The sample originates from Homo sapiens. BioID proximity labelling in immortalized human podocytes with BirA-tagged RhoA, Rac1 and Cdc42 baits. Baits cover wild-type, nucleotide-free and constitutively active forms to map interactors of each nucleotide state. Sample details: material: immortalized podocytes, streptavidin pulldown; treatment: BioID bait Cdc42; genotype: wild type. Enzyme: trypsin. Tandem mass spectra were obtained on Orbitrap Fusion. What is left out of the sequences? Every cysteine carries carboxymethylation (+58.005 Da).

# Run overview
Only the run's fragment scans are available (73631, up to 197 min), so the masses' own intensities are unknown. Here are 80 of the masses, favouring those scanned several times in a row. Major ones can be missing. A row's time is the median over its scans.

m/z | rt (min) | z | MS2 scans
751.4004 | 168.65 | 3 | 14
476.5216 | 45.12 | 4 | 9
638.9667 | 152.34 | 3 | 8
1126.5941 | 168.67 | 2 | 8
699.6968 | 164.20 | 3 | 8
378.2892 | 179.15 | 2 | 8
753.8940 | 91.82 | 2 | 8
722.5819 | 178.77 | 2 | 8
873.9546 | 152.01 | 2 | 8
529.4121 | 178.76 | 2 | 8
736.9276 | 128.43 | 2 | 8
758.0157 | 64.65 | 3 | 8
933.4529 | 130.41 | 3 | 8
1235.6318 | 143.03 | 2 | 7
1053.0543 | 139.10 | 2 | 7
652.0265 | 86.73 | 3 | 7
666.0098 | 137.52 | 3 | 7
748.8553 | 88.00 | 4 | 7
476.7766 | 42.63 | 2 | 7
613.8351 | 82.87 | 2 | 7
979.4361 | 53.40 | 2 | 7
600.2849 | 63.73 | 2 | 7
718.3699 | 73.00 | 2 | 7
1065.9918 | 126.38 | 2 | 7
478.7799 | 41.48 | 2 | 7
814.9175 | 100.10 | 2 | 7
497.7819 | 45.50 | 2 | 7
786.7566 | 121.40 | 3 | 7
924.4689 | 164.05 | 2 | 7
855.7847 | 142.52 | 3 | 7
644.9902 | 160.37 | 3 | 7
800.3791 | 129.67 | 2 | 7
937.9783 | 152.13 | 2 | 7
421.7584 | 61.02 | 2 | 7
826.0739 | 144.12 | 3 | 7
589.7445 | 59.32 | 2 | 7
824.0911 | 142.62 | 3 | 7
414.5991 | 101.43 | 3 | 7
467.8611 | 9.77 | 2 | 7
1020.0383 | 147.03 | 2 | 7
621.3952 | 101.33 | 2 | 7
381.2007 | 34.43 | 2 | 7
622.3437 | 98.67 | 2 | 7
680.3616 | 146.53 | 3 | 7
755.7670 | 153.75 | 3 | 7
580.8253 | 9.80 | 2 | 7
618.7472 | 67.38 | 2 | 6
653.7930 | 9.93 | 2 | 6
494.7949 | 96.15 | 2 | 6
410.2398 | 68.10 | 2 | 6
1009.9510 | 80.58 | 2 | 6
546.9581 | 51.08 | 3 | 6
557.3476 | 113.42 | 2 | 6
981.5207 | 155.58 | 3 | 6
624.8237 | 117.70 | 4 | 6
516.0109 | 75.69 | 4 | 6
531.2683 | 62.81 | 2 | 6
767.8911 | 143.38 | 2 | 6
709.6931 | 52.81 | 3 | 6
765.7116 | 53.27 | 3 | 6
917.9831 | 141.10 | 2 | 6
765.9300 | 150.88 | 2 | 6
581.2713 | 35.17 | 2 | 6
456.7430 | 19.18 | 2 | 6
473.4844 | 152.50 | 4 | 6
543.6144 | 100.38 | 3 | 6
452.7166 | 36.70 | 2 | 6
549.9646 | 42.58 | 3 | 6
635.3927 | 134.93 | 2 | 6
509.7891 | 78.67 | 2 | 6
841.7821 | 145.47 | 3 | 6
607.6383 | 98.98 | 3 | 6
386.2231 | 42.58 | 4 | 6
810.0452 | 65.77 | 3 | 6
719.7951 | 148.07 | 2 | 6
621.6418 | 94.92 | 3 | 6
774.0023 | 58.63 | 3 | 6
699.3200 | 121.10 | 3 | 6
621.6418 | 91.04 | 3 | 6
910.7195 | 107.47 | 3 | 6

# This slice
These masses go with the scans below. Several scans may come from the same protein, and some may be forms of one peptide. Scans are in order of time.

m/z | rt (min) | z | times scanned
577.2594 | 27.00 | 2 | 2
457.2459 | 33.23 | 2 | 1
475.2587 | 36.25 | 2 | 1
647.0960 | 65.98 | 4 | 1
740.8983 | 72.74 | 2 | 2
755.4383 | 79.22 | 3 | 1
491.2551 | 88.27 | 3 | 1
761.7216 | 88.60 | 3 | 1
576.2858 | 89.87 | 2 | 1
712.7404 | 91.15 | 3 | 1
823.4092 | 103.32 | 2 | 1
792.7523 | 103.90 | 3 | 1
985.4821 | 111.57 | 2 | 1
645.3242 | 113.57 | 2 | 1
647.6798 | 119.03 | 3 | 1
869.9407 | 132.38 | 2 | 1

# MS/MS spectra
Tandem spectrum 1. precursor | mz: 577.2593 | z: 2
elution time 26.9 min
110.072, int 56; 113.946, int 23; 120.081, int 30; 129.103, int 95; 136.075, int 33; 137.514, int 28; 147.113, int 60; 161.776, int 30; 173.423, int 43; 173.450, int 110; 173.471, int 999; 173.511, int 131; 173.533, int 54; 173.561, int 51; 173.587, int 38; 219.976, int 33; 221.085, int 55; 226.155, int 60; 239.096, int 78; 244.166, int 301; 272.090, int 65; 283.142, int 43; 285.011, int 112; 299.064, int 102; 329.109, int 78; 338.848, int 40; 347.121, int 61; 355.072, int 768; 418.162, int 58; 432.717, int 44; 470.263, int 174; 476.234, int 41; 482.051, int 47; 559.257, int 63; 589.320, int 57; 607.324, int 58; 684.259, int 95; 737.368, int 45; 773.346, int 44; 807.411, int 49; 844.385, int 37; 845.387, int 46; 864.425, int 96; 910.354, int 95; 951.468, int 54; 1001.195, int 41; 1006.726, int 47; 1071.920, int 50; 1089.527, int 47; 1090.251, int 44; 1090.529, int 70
Interpreted peaks: 110.07 [imm(H)], 129.10 [y1-H2O], 147.11 [y1], 226.16 [y2-H2O], 244.17 [y2], 272.09 [b3-H2O], 329.11 [b4-H2O], 347.12 [b4], 418.16 [b5], 432.72 [y8 2+], 470.26 [y4], 476.23 [y9 2+], 589.32 [y5-H2O], 607.32 [y5], 684.26 [b7], 807.41 [y7], 864.43 [y8], 910.35 [b9], 951.47 [y9]
First choice: (fo)-SSSGAEHPEPK
How sure: 0.70
Not ruled out: S(fo)SSGAEHPEPK 0.10; SS(fo)SGAEHPEPK 0.10
The site of the modification is ambiguous.

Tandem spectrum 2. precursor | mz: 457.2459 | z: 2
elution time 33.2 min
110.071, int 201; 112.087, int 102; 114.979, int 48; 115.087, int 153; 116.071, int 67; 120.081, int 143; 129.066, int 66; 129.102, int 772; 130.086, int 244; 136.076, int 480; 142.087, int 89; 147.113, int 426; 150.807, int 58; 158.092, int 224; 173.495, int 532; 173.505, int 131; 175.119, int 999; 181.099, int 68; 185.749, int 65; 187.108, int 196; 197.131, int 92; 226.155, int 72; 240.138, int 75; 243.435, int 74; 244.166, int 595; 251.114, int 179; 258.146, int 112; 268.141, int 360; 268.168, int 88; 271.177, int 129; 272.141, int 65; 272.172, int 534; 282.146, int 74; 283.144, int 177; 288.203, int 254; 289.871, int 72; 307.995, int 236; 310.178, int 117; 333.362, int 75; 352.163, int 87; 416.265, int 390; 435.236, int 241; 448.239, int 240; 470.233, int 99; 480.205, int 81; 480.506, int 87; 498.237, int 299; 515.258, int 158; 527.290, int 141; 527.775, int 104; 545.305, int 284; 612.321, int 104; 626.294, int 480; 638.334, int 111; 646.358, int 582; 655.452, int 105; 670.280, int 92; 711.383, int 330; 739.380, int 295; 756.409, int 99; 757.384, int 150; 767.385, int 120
Interpreted peaks: 112.09 [imm(R-NH3)], 158.09 [y1-NH3], 175.12 [y1], 251.11 [b2-NH3], 268.14 [b2], 271.18 [y2-NH3], 288.20 [y2], 352.16 [b3-NH3], 416.27 [y3], 448.24 [prec-H2O 2+], 498.24 [b4], 515.26 [internal RTEQ], 527.29 [y4-H2O], 545.31 [y4], 626.29 [b5], 646.36 [y5], 711.38 [a6], 739.38 [b6]
First choice: Q(-nh3)RTEQLR
How sure: 0.70
Not ruled out: none

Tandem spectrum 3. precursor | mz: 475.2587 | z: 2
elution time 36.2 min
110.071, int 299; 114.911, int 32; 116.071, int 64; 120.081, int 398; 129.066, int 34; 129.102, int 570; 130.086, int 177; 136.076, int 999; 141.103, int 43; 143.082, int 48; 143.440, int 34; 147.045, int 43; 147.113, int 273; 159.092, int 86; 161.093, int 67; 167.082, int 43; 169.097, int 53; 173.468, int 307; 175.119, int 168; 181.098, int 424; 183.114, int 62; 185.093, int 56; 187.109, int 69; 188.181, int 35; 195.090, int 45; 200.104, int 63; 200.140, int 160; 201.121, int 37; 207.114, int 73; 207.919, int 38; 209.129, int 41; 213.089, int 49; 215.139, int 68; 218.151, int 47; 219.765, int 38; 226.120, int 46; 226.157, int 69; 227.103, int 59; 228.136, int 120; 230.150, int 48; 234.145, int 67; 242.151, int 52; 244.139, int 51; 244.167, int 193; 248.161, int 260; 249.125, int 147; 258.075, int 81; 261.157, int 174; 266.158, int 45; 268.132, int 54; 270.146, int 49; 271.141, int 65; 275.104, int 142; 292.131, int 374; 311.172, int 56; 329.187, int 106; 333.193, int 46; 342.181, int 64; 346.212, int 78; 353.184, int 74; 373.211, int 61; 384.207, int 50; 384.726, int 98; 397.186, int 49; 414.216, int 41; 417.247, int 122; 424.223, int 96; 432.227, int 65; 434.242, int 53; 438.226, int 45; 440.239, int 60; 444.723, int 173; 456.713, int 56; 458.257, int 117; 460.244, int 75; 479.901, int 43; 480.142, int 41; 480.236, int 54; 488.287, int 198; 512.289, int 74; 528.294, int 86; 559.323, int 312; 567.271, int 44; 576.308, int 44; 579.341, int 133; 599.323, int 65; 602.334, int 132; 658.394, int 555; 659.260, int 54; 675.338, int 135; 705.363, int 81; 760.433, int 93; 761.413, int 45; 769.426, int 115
Interpreted peaks: 129.10 [y1-H2O], 130.09 [y1-NH3], 136.08 [imm(Y)], 147.11 [y1], 200.14 [y2-H2O], 201.12 [y2-NH3], 209.13 [y4 2+], 218.15 [y2], 242.15 [internal VAA], 271.14 [internal AAQ], 275.10 [b2-NH3], 292.13 [b2], 329.19 [y3-NH3], 342.18 [internal AAAQ], 346.21 [y3], 417.25 [y4], 488.29 [y5], 559.32 [y6], 658.39 [y7], 769.43 [y8-NH3]
First choice: YQVAAAQAK
How sure: 0.99
Not ruled out: none

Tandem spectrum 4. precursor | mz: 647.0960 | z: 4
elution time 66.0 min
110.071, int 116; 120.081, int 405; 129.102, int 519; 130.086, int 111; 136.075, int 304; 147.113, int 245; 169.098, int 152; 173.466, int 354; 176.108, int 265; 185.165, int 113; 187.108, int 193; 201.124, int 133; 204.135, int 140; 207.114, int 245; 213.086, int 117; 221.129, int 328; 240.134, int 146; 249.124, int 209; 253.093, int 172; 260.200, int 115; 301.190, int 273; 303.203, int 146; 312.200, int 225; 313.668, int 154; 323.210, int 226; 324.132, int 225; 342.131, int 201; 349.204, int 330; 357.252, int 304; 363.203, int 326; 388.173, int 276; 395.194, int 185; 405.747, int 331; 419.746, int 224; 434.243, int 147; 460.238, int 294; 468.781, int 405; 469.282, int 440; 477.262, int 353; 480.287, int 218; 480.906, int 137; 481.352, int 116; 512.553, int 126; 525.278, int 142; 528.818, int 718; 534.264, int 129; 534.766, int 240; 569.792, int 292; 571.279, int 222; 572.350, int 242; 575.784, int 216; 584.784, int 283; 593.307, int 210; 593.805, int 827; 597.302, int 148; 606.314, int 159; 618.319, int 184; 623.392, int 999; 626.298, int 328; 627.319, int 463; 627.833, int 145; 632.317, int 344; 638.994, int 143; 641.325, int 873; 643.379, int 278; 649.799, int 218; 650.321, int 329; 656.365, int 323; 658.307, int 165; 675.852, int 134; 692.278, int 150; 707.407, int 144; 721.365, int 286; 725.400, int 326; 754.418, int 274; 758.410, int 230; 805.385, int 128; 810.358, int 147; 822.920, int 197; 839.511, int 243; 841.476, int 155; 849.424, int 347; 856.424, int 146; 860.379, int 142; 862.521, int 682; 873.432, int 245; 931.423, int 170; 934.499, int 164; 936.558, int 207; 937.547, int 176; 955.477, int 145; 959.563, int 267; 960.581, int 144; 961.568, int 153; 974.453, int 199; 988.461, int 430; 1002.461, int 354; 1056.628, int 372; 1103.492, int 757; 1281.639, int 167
Interpreted peaks: 120.08 [imm(F)], 129.10 [y1-H2O], 130.09 [y1-NH3], 147.11 [y1], 187.11 [y2-NH3], 204.14 [y2], 221.13 [a2], 240.13 [internal PAA], 249.12 [b2], 301.19 [y3], 312.20 [y6 2+], 323.21 [internal PPK], 363.20 [internal PPPA], 395.19 [internal PPAE], 434.24 [internal PPPAA], 480.29 [y10 2+], 528.82 [y11 2+], 584.78 [b12-H2O 2+], 593.81 [b12 2+], 623.39 [y6], 649.80 [b13-NH3 2+], 656.37 [internal PSKETL], 658.31 [b13 2+], 805.39 [b16-NH3 2+], 862.52 [y9], 959.56 [y10], 1056.63 [y11]
First choice: FTPPAESGSPSKETLPPPAAPPKPGK
How sure: 0.90
Not ruled out: none

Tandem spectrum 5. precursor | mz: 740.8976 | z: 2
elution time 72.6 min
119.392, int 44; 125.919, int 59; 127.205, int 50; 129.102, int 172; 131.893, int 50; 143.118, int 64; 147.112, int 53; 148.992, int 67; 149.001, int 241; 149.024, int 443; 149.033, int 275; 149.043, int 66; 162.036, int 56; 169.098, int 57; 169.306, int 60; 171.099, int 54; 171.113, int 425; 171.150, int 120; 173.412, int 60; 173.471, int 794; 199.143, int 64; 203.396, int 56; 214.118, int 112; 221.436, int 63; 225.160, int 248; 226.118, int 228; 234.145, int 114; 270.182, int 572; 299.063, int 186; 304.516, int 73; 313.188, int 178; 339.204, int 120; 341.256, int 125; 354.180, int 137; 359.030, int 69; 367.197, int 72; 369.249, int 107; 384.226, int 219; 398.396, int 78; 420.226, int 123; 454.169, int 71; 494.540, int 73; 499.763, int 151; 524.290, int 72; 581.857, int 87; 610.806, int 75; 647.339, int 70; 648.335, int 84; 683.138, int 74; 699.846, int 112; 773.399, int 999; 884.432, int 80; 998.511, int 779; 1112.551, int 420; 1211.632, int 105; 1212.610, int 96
Interpreted peaks: 129.10 [y1-H2O], 143.12 [a2], 147.11 [y1], 171.11 [b2], 171.15 [internal VV-CO], 199.14 [internal VV], 214.12 [internal VN], 226.12 [internal PQ], 234.15 [y2], 270.18 [b3], 313.19 [internal VVN], 341.26 [a4], 354.18 [internal QPQ], 369.25 [b4], 384.23 [internal AVVN], 420.23 [y3], 499.76 [y8 2+], 647.34 [y11-NH3 2+], 773.40 [y6], 884.43 [y7-NH3], 998.51 [y8], 1112.55 [y9], 1211.63 [y10]
First choice: VAVVNPQPQQWSK
How sure: 0.99
Not ruled out: none

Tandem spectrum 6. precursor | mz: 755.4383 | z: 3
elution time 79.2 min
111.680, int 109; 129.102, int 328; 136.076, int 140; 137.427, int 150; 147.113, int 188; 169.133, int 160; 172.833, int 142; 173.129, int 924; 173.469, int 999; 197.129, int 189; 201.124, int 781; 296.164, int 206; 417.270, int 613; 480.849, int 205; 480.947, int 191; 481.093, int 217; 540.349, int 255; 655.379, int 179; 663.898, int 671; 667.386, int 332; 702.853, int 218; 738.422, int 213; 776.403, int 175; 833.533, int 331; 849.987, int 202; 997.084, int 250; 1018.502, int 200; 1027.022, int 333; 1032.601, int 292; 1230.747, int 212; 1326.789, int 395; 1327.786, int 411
Interpreted peaks: 129.10 [y1-H2O], 147.11 [y1], 169.13 [internal PV-CO], 173.13 [a2], 197.13 [internal PV], 201.12 [b2], 296.16 [internal PPT], 417.27 [y8 2+], 540.35 [y5], 655.38 [y13-NH3 2+], 663.90 [y13 2+], 833.53 [y8], 997.08 [y20 2+], 1032.60 [y21 2+], 1326.79 [y13], 1327.79 [y13 isotope]
First choice: TVAPVVTQAAPPTPTPPVPPAKK
How sure: 0.90
Not ruled out: none

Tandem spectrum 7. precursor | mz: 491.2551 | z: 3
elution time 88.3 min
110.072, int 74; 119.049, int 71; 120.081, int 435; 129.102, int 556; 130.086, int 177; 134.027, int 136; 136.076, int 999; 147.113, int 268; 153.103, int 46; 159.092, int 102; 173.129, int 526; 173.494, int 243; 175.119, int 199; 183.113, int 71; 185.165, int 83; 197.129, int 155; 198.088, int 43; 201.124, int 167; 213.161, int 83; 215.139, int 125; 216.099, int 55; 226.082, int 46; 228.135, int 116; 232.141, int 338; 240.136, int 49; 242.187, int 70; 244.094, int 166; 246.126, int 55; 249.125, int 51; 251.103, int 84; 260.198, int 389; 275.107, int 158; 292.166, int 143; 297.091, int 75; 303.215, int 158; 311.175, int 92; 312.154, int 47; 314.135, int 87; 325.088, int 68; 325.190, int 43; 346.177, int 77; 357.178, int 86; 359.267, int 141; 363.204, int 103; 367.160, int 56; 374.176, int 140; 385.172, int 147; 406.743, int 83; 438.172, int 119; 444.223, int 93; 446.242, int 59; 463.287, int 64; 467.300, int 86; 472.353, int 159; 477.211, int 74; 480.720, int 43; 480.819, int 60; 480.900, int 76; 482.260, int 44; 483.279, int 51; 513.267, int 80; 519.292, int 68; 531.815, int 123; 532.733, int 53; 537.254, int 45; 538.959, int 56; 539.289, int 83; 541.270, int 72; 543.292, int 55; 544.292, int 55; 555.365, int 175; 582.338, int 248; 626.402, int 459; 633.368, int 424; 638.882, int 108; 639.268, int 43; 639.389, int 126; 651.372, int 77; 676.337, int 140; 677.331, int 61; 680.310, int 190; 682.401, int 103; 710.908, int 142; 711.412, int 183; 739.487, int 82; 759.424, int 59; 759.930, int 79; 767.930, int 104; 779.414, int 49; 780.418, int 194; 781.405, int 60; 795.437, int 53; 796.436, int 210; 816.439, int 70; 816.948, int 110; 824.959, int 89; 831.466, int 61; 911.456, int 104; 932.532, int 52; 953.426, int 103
Interpreted peaks: 129.10 [y1-H2O], 130.09 [y1-NH3], 136.08 [imm(Y)], 147.11 [y1], 242.19 [y2-H2O], 260.20 [y2], 292.17 [b2], 314.14 [internal PTD], 346.18 [b3-NH3], 359.27 [y3], 363.20 [b3], 374.18 [internal CLV], 385.17 [internal APTD], 438.17 [internal YCL], 472.35 [y4], 543.29 [b5-H2O], 633.37 [y5], 676.34 [b6], 779.41 [y6-NH3], 796.44 [y6], 911.46 [y7]
First choice: YKAPTDYCLVLK
How sure: 0.99
Not ruled out: none

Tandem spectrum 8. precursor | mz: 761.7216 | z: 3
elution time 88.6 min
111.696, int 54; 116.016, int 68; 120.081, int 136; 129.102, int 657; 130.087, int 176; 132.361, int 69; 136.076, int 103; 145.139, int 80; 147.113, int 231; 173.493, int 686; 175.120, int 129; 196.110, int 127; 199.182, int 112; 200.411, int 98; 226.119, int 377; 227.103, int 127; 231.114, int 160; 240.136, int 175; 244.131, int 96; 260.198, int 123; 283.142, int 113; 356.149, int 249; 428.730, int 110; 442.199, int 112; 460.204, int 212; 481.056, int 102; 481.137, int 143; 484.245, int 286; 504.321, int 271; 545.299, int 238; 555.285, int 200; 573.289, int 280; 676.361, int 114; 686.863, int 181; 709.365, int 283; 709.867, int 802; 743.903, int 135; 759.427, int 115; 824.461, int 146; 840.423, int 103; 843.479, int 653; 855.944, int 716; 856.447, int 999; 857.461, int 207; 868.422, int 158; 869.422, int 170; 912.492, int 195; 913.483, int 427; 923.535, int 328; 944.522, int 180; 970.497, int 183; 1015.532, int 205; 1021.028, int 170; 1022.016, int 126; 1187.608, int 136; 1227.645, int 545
Interpreted peaks: 120.08 [imm(F)], 129.10 [y1-H2O], 130.09 [y1-NH3], 147.11 [y1], 226.12 [b2-H2O], 227.10 [b2-NH3], 244.13 [b2], 260.20 [y2], 356.15 [internal PEE], 442.20 [b4-H2O], 460.20 [b4], 484.25 [internal PEEK], 504.32 [y4], 545.30 [a5], 555.29 [b5-H2O], 573.29 [b5], 843.48 [y7], 855.94 [y15 2+], 856.45 [y15 2+ isotope], 912.49 [y16 2+], 944.52 [y8], 1227.65 [y11]
First choice: (fo)-SKTDLPEEKPDATPQNPFLK
How sure: 0.40
Not ruled out: none

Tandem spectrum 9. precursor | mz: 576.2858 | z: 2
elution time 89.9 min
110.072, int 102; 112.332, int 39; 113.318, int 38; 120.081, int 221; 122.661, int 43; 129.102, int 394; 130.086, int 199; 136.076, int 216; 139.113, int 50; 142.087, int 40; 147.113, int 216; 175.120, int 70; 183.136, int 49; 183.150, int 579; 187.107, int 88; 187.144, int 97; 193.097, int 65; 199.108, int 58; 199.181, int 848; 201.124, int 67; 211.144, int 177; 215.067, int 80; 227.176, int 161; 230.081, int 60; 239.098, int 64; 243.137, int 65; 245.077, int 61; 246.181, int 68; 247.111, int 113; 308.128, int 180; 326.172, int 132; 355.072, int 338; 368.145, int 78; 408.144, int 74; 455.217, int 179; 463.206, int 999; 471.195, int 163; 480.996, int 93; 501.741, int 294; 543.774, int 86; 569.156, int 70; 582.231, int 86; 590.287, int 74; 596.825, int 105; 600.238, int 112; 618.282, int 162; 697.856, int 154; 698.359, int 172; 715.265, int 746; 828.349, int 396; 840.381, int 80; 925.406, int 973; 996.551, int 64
Interpreted peaks: 129.10 [y1-H2O], 130.09 [y1-NH3], 136.08 [imm(Y)], 147.11 [y1], 183.15 [internal IP-CO], 199.18 [a2], 211.14 [internal IP], 227.18 [b2], 245.08 [internal DE], 308.13 [y2], 326.17 [internal PID], 408.14 [internal DEY], 455.22 [internal PIDE], 463.21 [y7 2+], 471.20 [y3], 569.16 [internal DEYC], 582.23 [y4-H2O], 600.24 [y4], 618.28 [internal PIDEY], 715.27 [y5], 828.35 [y6], 925.41 [y7]
First choice: LIPIDEYCK
How sure: 0.99
Not ruled out: none

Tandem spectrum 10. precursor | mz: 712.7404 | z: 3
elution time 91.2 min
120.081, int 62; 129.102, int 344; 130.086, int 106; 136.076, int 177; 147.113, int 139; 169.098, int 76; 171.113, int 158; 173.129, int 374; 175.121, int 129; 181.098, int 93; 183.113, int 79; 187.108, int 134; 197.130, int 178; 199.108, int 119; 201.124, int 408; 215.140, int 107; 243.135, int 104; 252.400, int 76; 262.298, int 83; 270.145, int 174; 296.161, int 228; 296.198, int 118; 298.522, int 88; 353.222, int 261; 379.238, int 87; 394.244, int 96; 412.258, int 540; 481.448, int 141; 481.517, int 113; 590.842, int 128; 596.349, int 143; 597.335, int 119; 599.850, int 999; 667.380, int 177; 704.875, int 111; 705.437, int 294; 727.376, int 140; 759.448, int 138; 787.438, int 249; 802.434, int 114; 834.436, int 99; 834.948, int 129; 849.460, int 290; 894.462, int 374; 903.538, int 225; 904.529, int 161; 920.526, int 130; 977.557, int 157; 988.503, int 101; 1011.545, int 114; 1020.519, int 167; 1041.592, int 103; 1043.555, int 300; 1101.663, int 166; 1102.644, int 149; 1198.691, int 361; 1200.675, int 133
Relative to scan 6, the neutral mass is about 128.09 Da lighter. The peaks in common include that scan's b2 and y1. Moved by the same mass, divided by the ion's charge: scan 6's y5 to 412.26 (y4 here), y8 to 705.44 (y7 here), y8 2+ to 353.22 (y7 2+ here), y13 to 1198.69 (y12 here), y13 2+ to 599.85 (y12 2+ here).
Interpreted peaks: 129.10 [y1-H2O], 130.09 [y1-NH3], 147.11 [y1], 173.13 [a2], 183.11 [b2-H2O], 201.12 [b2], 296.16 [internal PPT], 296.20 [internal PVV], 353.22 [y7 2+], 394.24 [y4-H2O], 412.26 [y4], 590.84 [y12-H2O 2+], 599.85 [y12 2+], 705.44 [y7], 903.54 [y9], 920.53 [b10-H2O], 1198.69 [y12]
First choice: TVAPVVTQAAPPTPTPPVPPAK
How sure: 0.90
Not ruled out: none

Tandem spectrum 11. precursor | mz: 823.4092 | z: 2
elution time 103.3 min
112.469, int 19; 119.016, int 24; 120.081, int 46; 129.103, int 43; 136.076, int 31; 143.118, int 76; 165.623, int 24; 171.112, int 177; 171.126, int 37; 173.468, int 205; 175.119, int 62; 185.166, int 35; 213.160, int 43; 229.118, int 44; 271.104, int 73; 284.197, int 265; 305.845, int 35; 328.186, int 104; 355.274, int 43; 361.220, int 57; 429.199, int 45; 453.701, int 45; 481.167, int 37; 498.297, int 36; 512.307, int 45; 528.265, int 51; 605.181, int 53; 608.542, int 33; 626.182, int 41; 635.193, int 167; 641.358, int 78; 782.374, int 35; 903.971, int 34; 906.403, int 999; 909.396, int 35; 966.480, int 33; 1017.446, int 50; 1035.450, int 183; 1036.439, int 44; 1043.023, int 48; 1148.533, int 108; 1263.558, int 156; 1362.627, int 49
Interpreted peaks: 143.12 [a2], 171.11 [b2], 175.12 [y1], 185.17 [internal VL-CO], 213.16 [internal VL], 229.12 [internal DL], 284.20 [b3], 328.19 [internal LVD], 361.22 [y3], 453.70 [y8 2+], 498.30 [b5], 906.40 [y8], 1017.45 [y9-H2O], 1035.45 [y9], 1148.53 [y10], 1263.56 [y11], 1362.63 [y12]
First choice: AVLVDLEPGT(fo)M(ox)DSVR
How sure: 0.75
Not ruled out: AVLVDLEPGTM(ox)DS(fo)VR 0.10
The site of the modification is ambiguous.

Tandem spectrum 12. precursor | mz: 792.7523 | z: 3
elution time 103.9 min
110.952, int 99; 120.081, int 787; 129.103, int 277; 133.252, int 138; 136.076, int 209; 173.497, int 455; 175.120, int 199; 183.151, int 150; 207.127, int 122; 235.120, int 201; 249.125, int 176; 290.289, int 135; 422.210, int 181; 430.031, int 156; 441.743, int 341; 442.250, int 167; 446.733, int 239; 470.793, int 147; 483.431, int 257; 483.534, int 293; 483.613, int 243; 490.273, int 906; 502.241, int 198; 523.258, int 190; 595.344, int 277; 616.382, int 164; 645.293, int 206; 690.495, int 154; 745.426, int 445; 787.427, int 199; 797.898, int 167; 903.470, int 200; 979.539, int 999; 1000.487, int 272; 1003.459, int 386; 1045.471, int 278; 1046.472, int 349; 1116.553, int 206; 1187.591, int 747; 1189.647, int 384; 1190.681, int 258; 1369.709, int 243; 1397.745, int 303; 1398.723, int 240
Interpreted peaks: 120.08 [imm(F)], 175.12 [y1], 207.13 [internal PH-CO], 235.12 [internal PH], 441.74 [y7 2+], 490.27 [y8 2+], 502.24 [b9 2+], 595.34 [y10 2+], 616.38 [y5], 645.29 [b6], 745.43 [y6], 979.54 [y8], 1003.46 [b9], 1116.55 [b10], 1187.59 [b11], 1397.75 [b13]
First choice: (fo)-TSNASRPNFLAPLPHEVTQLR
How sure: 0.10
Not ruled out: TS(fo)NASRPNFLAPLPHEVTQLR 0.10; TSNAS(fo)RPNFLAPLPHEVTQLR 0.10
The site of the modification is ambiguous.

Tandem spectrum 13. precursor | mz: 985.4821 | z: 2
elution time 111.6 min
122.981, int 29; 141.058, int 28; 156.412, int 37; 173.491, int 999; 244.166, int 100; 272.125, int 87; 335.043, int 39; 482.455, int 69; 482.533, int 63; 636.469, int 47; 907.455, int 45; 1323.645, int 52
Interpreted peaks: 244.17 [y2], 272.13 [b3], 1323.65 [y11]
First choice: AEAYVLACTDQQYLVPK
How sure: 0.60
Not ruled out: none

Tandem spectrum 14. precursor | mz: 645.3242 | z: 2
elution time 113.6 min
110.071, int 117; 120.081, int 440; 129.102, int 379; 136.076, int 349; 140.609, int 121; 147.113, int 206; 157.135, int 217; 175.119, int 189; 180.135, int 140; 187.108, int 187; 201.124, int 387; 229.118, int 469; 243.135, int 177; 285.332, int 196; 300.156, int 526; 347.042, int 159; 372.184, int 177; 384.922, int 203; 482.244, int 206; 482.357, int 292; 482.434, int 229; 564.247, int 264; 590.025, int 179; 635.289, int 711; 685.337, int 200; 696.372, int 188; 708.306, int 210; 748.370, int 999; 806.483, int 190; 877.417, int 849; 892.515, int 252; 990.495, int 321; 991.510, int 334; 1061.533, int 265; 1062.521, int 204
Interpreted peaks: 175.12 [y1], 201.12 [a2], 229.12 [b2], 243.14 [internal LE], 300.16 [b3], 564.25 [y4], 635.29 [y5], 748.37 [y6], 877.42 [y7], 990.50 [y8], 1061.53 [y9]
First choice: LDALEIACEVR
How sure: 0.99
Not ruled out: none

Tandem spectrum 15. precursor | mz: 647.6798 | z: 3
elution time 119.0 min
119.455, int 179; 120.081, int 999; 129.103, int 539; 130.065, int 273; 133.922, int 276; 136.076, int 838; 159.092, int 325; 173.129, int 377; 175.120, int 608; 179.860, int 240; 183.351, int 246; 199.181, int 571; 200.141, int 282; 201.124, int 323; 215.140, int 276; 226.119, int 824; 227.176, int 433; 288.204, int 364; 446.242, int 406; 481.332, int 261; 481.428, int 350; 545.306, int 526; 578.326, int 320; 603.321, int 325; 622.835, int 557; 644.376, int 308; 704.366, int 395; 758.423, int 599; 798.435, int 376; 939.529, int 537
Interpreted peaks: 136.08 [imm(Y)], 159.09 [imm(W)], 175.12 [y1], 215.14 [b2], 288.20 [y2], 545.31 [y4], 603.32 [b5], 644.38 [y5], 758.42 [y6]
First choice: LTYPQPVTPWNVQELR
How sure: 0.90
Not ruled out: none

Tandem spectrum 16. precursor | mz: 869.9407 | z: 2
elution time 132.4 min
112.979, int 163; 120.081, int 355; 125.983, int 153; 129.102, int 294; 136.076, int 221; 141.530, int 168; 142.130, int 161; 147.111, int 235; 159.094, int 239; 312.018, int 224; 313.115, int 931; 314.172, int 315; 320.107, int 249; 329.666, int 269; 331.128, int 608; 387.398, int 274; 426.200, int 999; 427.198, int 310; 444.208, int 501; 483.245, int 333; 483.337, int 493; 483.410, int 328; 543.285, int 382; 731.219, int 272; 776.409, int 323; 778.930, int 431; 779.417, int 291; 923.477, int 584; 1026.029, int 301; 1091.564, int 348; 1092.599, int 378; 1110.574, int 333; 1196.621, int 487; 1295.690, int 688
Interpreted peaks: 120.08 [imm(F)], 159.09 [imm(W)], 313.12 [b3-H2O], 331.13 [b3], 426.20 [b4-H2O], 444.21 [b4], 543.29 [b5], 776.41 [y6], 923.48 [y7], 1091.56 [y9-H2O], 1196.62 [y10], 1295.69 [y11]
First choice: (fo)-SQSIVSSVFSEAWKR
How sure: 0.40
Not ruled out: none

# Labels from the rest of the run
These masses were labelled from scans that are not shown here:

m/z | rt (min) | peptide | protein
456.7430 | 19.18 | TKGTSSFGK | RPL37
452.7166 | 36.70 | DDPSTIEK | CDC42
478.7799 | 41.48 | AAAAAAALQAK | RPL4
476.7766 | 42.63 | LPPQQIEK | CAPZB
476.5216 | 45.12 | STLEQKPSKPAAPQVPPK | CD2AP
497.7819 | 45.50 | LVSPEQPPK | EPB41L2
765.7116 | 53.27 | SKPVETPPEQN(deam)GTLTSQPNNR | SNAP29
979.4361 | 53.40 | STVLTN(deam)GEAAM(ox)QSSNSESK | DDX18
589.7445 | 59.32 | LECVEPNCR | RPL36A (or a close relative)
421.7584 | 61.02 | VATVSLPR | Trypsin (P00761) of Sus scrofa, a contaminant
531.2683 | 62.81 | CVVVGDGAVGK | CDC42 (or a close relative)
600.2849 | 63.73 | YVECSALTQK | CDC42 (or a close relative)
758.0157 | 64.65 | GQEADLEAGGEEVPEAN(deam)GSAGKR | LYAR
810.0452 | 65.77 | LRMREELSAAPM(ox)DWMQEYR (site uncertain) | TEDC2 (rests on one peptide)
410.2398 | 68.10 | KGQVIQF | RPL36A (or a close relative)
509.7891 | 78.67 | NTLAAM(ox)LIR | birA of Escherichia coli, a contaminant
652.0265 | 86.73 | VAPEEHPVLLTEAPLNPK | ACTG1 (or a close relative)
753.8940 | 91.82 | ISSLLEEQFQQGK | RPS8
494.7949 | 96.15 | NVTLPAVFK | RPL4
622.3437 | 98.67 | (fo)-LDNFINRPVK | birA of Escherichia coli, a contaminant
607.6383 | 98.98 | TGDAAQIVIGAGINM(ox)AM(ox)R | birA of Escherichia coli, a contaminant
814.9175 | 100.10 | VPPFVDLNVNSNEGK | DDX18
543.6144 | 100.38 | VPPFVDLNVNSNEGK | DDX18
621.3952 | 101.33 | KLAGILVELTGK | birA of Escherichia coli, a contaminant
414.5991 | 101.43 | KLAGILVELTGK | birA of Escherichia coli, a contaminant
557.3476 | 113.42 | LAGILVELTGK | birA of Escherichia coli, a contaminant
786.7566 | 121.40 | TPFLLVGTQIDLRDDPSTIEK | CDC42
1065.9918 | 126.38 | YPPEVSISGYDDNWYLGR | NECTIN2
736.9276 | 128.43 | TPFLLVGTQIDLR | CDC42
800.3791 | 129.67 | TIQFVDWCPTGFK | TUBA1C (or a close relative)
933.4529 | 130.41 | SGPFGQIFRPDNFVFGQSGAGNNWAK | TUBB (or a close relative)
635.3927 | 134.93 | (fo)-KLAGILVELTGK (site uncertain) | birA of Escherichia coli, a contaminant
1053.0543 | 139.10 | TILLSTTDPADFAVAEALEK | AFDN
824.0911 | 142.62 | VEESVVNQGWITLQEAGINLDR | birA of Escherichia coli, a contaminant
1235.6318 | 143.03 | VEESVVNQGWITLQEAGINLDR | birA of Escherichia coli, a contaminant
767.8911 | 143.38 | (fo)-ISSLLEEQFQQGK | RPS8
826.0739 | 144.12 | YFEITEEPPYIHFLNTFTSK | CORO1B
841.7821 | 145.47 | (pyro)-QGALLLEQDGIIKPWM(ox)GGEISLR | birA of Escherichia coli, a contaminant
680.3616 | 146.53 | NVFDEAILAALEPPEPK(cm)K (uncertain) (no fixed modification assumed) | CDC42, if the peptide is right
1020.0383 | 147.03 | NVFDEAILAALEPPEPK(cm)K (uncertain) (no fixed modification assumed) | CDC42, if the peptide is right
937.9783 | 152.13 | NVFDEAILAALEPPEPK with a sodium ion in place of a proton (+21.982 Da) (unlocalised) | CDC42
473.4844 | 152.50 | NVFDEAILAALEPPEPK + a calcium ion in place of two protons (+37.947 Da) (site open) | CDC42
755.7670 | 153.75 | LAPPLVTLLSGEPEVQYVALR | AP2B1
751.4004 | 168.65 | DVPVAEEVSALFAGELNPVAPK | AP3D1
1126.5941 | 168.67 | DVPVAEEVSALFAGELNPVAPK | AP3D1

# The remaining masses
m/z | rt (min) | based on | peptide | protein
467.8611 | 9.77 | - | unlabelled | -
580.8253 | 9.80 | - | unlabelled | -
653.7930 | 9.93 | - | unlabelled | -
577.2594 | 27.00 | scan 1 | (fo)-SSSGAEHPEPK (site uncertain) | RAPH1
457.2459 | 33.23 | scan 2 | Q(-nh3)RTEQLR (uncertain) | SH3PXD2B, if the peptide is right
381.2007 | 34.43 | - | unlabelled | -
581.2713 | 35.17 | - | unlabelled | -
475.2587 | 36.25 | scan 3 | YQVAAAQAK | CC2D1A
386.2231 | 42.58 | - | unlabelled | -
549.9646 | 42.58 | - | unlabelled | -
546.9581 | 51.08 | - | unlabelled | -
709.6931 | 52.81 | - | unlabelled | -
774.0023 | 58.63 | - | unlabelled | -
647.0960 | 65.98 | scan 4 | FTPPAESGSPSKETLPPPAAPPKPGK | RAPH1
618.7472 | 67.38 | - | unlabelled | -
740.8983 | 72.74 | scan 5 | VAVVNPQPQQWSK | RAPH1
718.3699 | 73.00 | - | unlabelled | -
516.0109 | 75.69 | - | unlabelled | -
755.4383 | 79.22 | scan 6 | TVAPVVTQAAPPTPTPPVPPAKK | RAPH1
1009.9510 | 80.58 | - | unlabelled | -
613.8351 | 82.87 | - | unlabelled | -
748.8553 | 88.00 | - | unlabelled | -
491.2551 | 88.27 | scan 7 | YKAPTDYCLVLK | RAPH1
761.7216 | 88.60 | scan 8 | (fo)-SKTDLPEEKPDATPQNPFLK (only a guess) | SH3PXD2B, if the peptide is right
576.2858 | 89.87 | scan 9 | LIPIDEYCK | SH3PXD2B
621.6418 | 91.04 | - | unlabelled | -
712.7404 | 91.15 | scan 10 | TVAPVVTQAAPPTPTPPVPPAK | RAPH1
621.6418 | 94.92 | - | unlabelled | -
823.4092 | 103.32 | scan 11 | AVLVDLEPGT(fo)M(ox)DSVR (site uncertain) | TUBB4B (or a close relative)
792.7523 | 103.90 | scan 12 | (fo)-TSNASRPNFLAPLPHEVTQLR (only a guess) | SH3PXD2B, if the peptide is right
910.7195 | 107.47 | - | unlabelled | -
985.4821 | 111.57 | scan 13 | AEAYVLACTDQQYLVPK (uncertain) | POLR1A, if the peptide is right
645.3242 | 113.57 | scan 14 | LDALEIACEVR | CC2D1A
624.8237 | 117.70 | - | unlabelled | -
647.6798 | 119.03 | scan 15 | LTYPQPVTPWNVQELR | POLR1A
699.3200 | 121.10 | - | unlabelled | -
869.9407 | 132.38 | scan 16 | (fo)-SQSIVSSVFSEAWKR (only a guess) | RAPH1, if the peptide is right
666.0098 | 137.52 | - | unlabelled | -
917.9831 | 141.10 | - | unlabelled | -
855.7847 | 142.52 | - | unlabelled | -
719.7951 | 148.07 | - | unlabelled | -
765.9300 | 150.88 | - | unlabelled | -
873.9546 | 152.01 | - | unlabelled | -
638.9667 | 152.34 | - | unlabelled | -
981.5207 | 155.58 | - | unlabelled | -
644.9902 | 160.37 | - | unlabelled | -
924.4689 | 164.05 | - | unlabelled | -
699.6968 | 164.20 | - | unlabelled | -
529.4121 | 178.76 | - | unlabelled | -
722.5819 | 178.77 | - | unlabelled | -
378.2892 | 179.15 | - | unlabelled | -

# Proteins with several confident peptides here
- Scans 1, 4, 5, 6, 7 and 10: 6 peptides of Ras-associated and pleckstrin homology domains-containing protein 1 (RAPH1, Q70E73). These scans cover residues 460-471, 793-815, 983-993, 1004-1029 and 1101-1113 of its 1250 residues. Scan 16 may belong here too.
- Scans 3 and 14: 2 peptides of Coiled-coil and C2 domain-containing protein 1A (CC2D1A, Q6P1N0). These scans cover residues 359-367 and 758-768 of its 951 residues.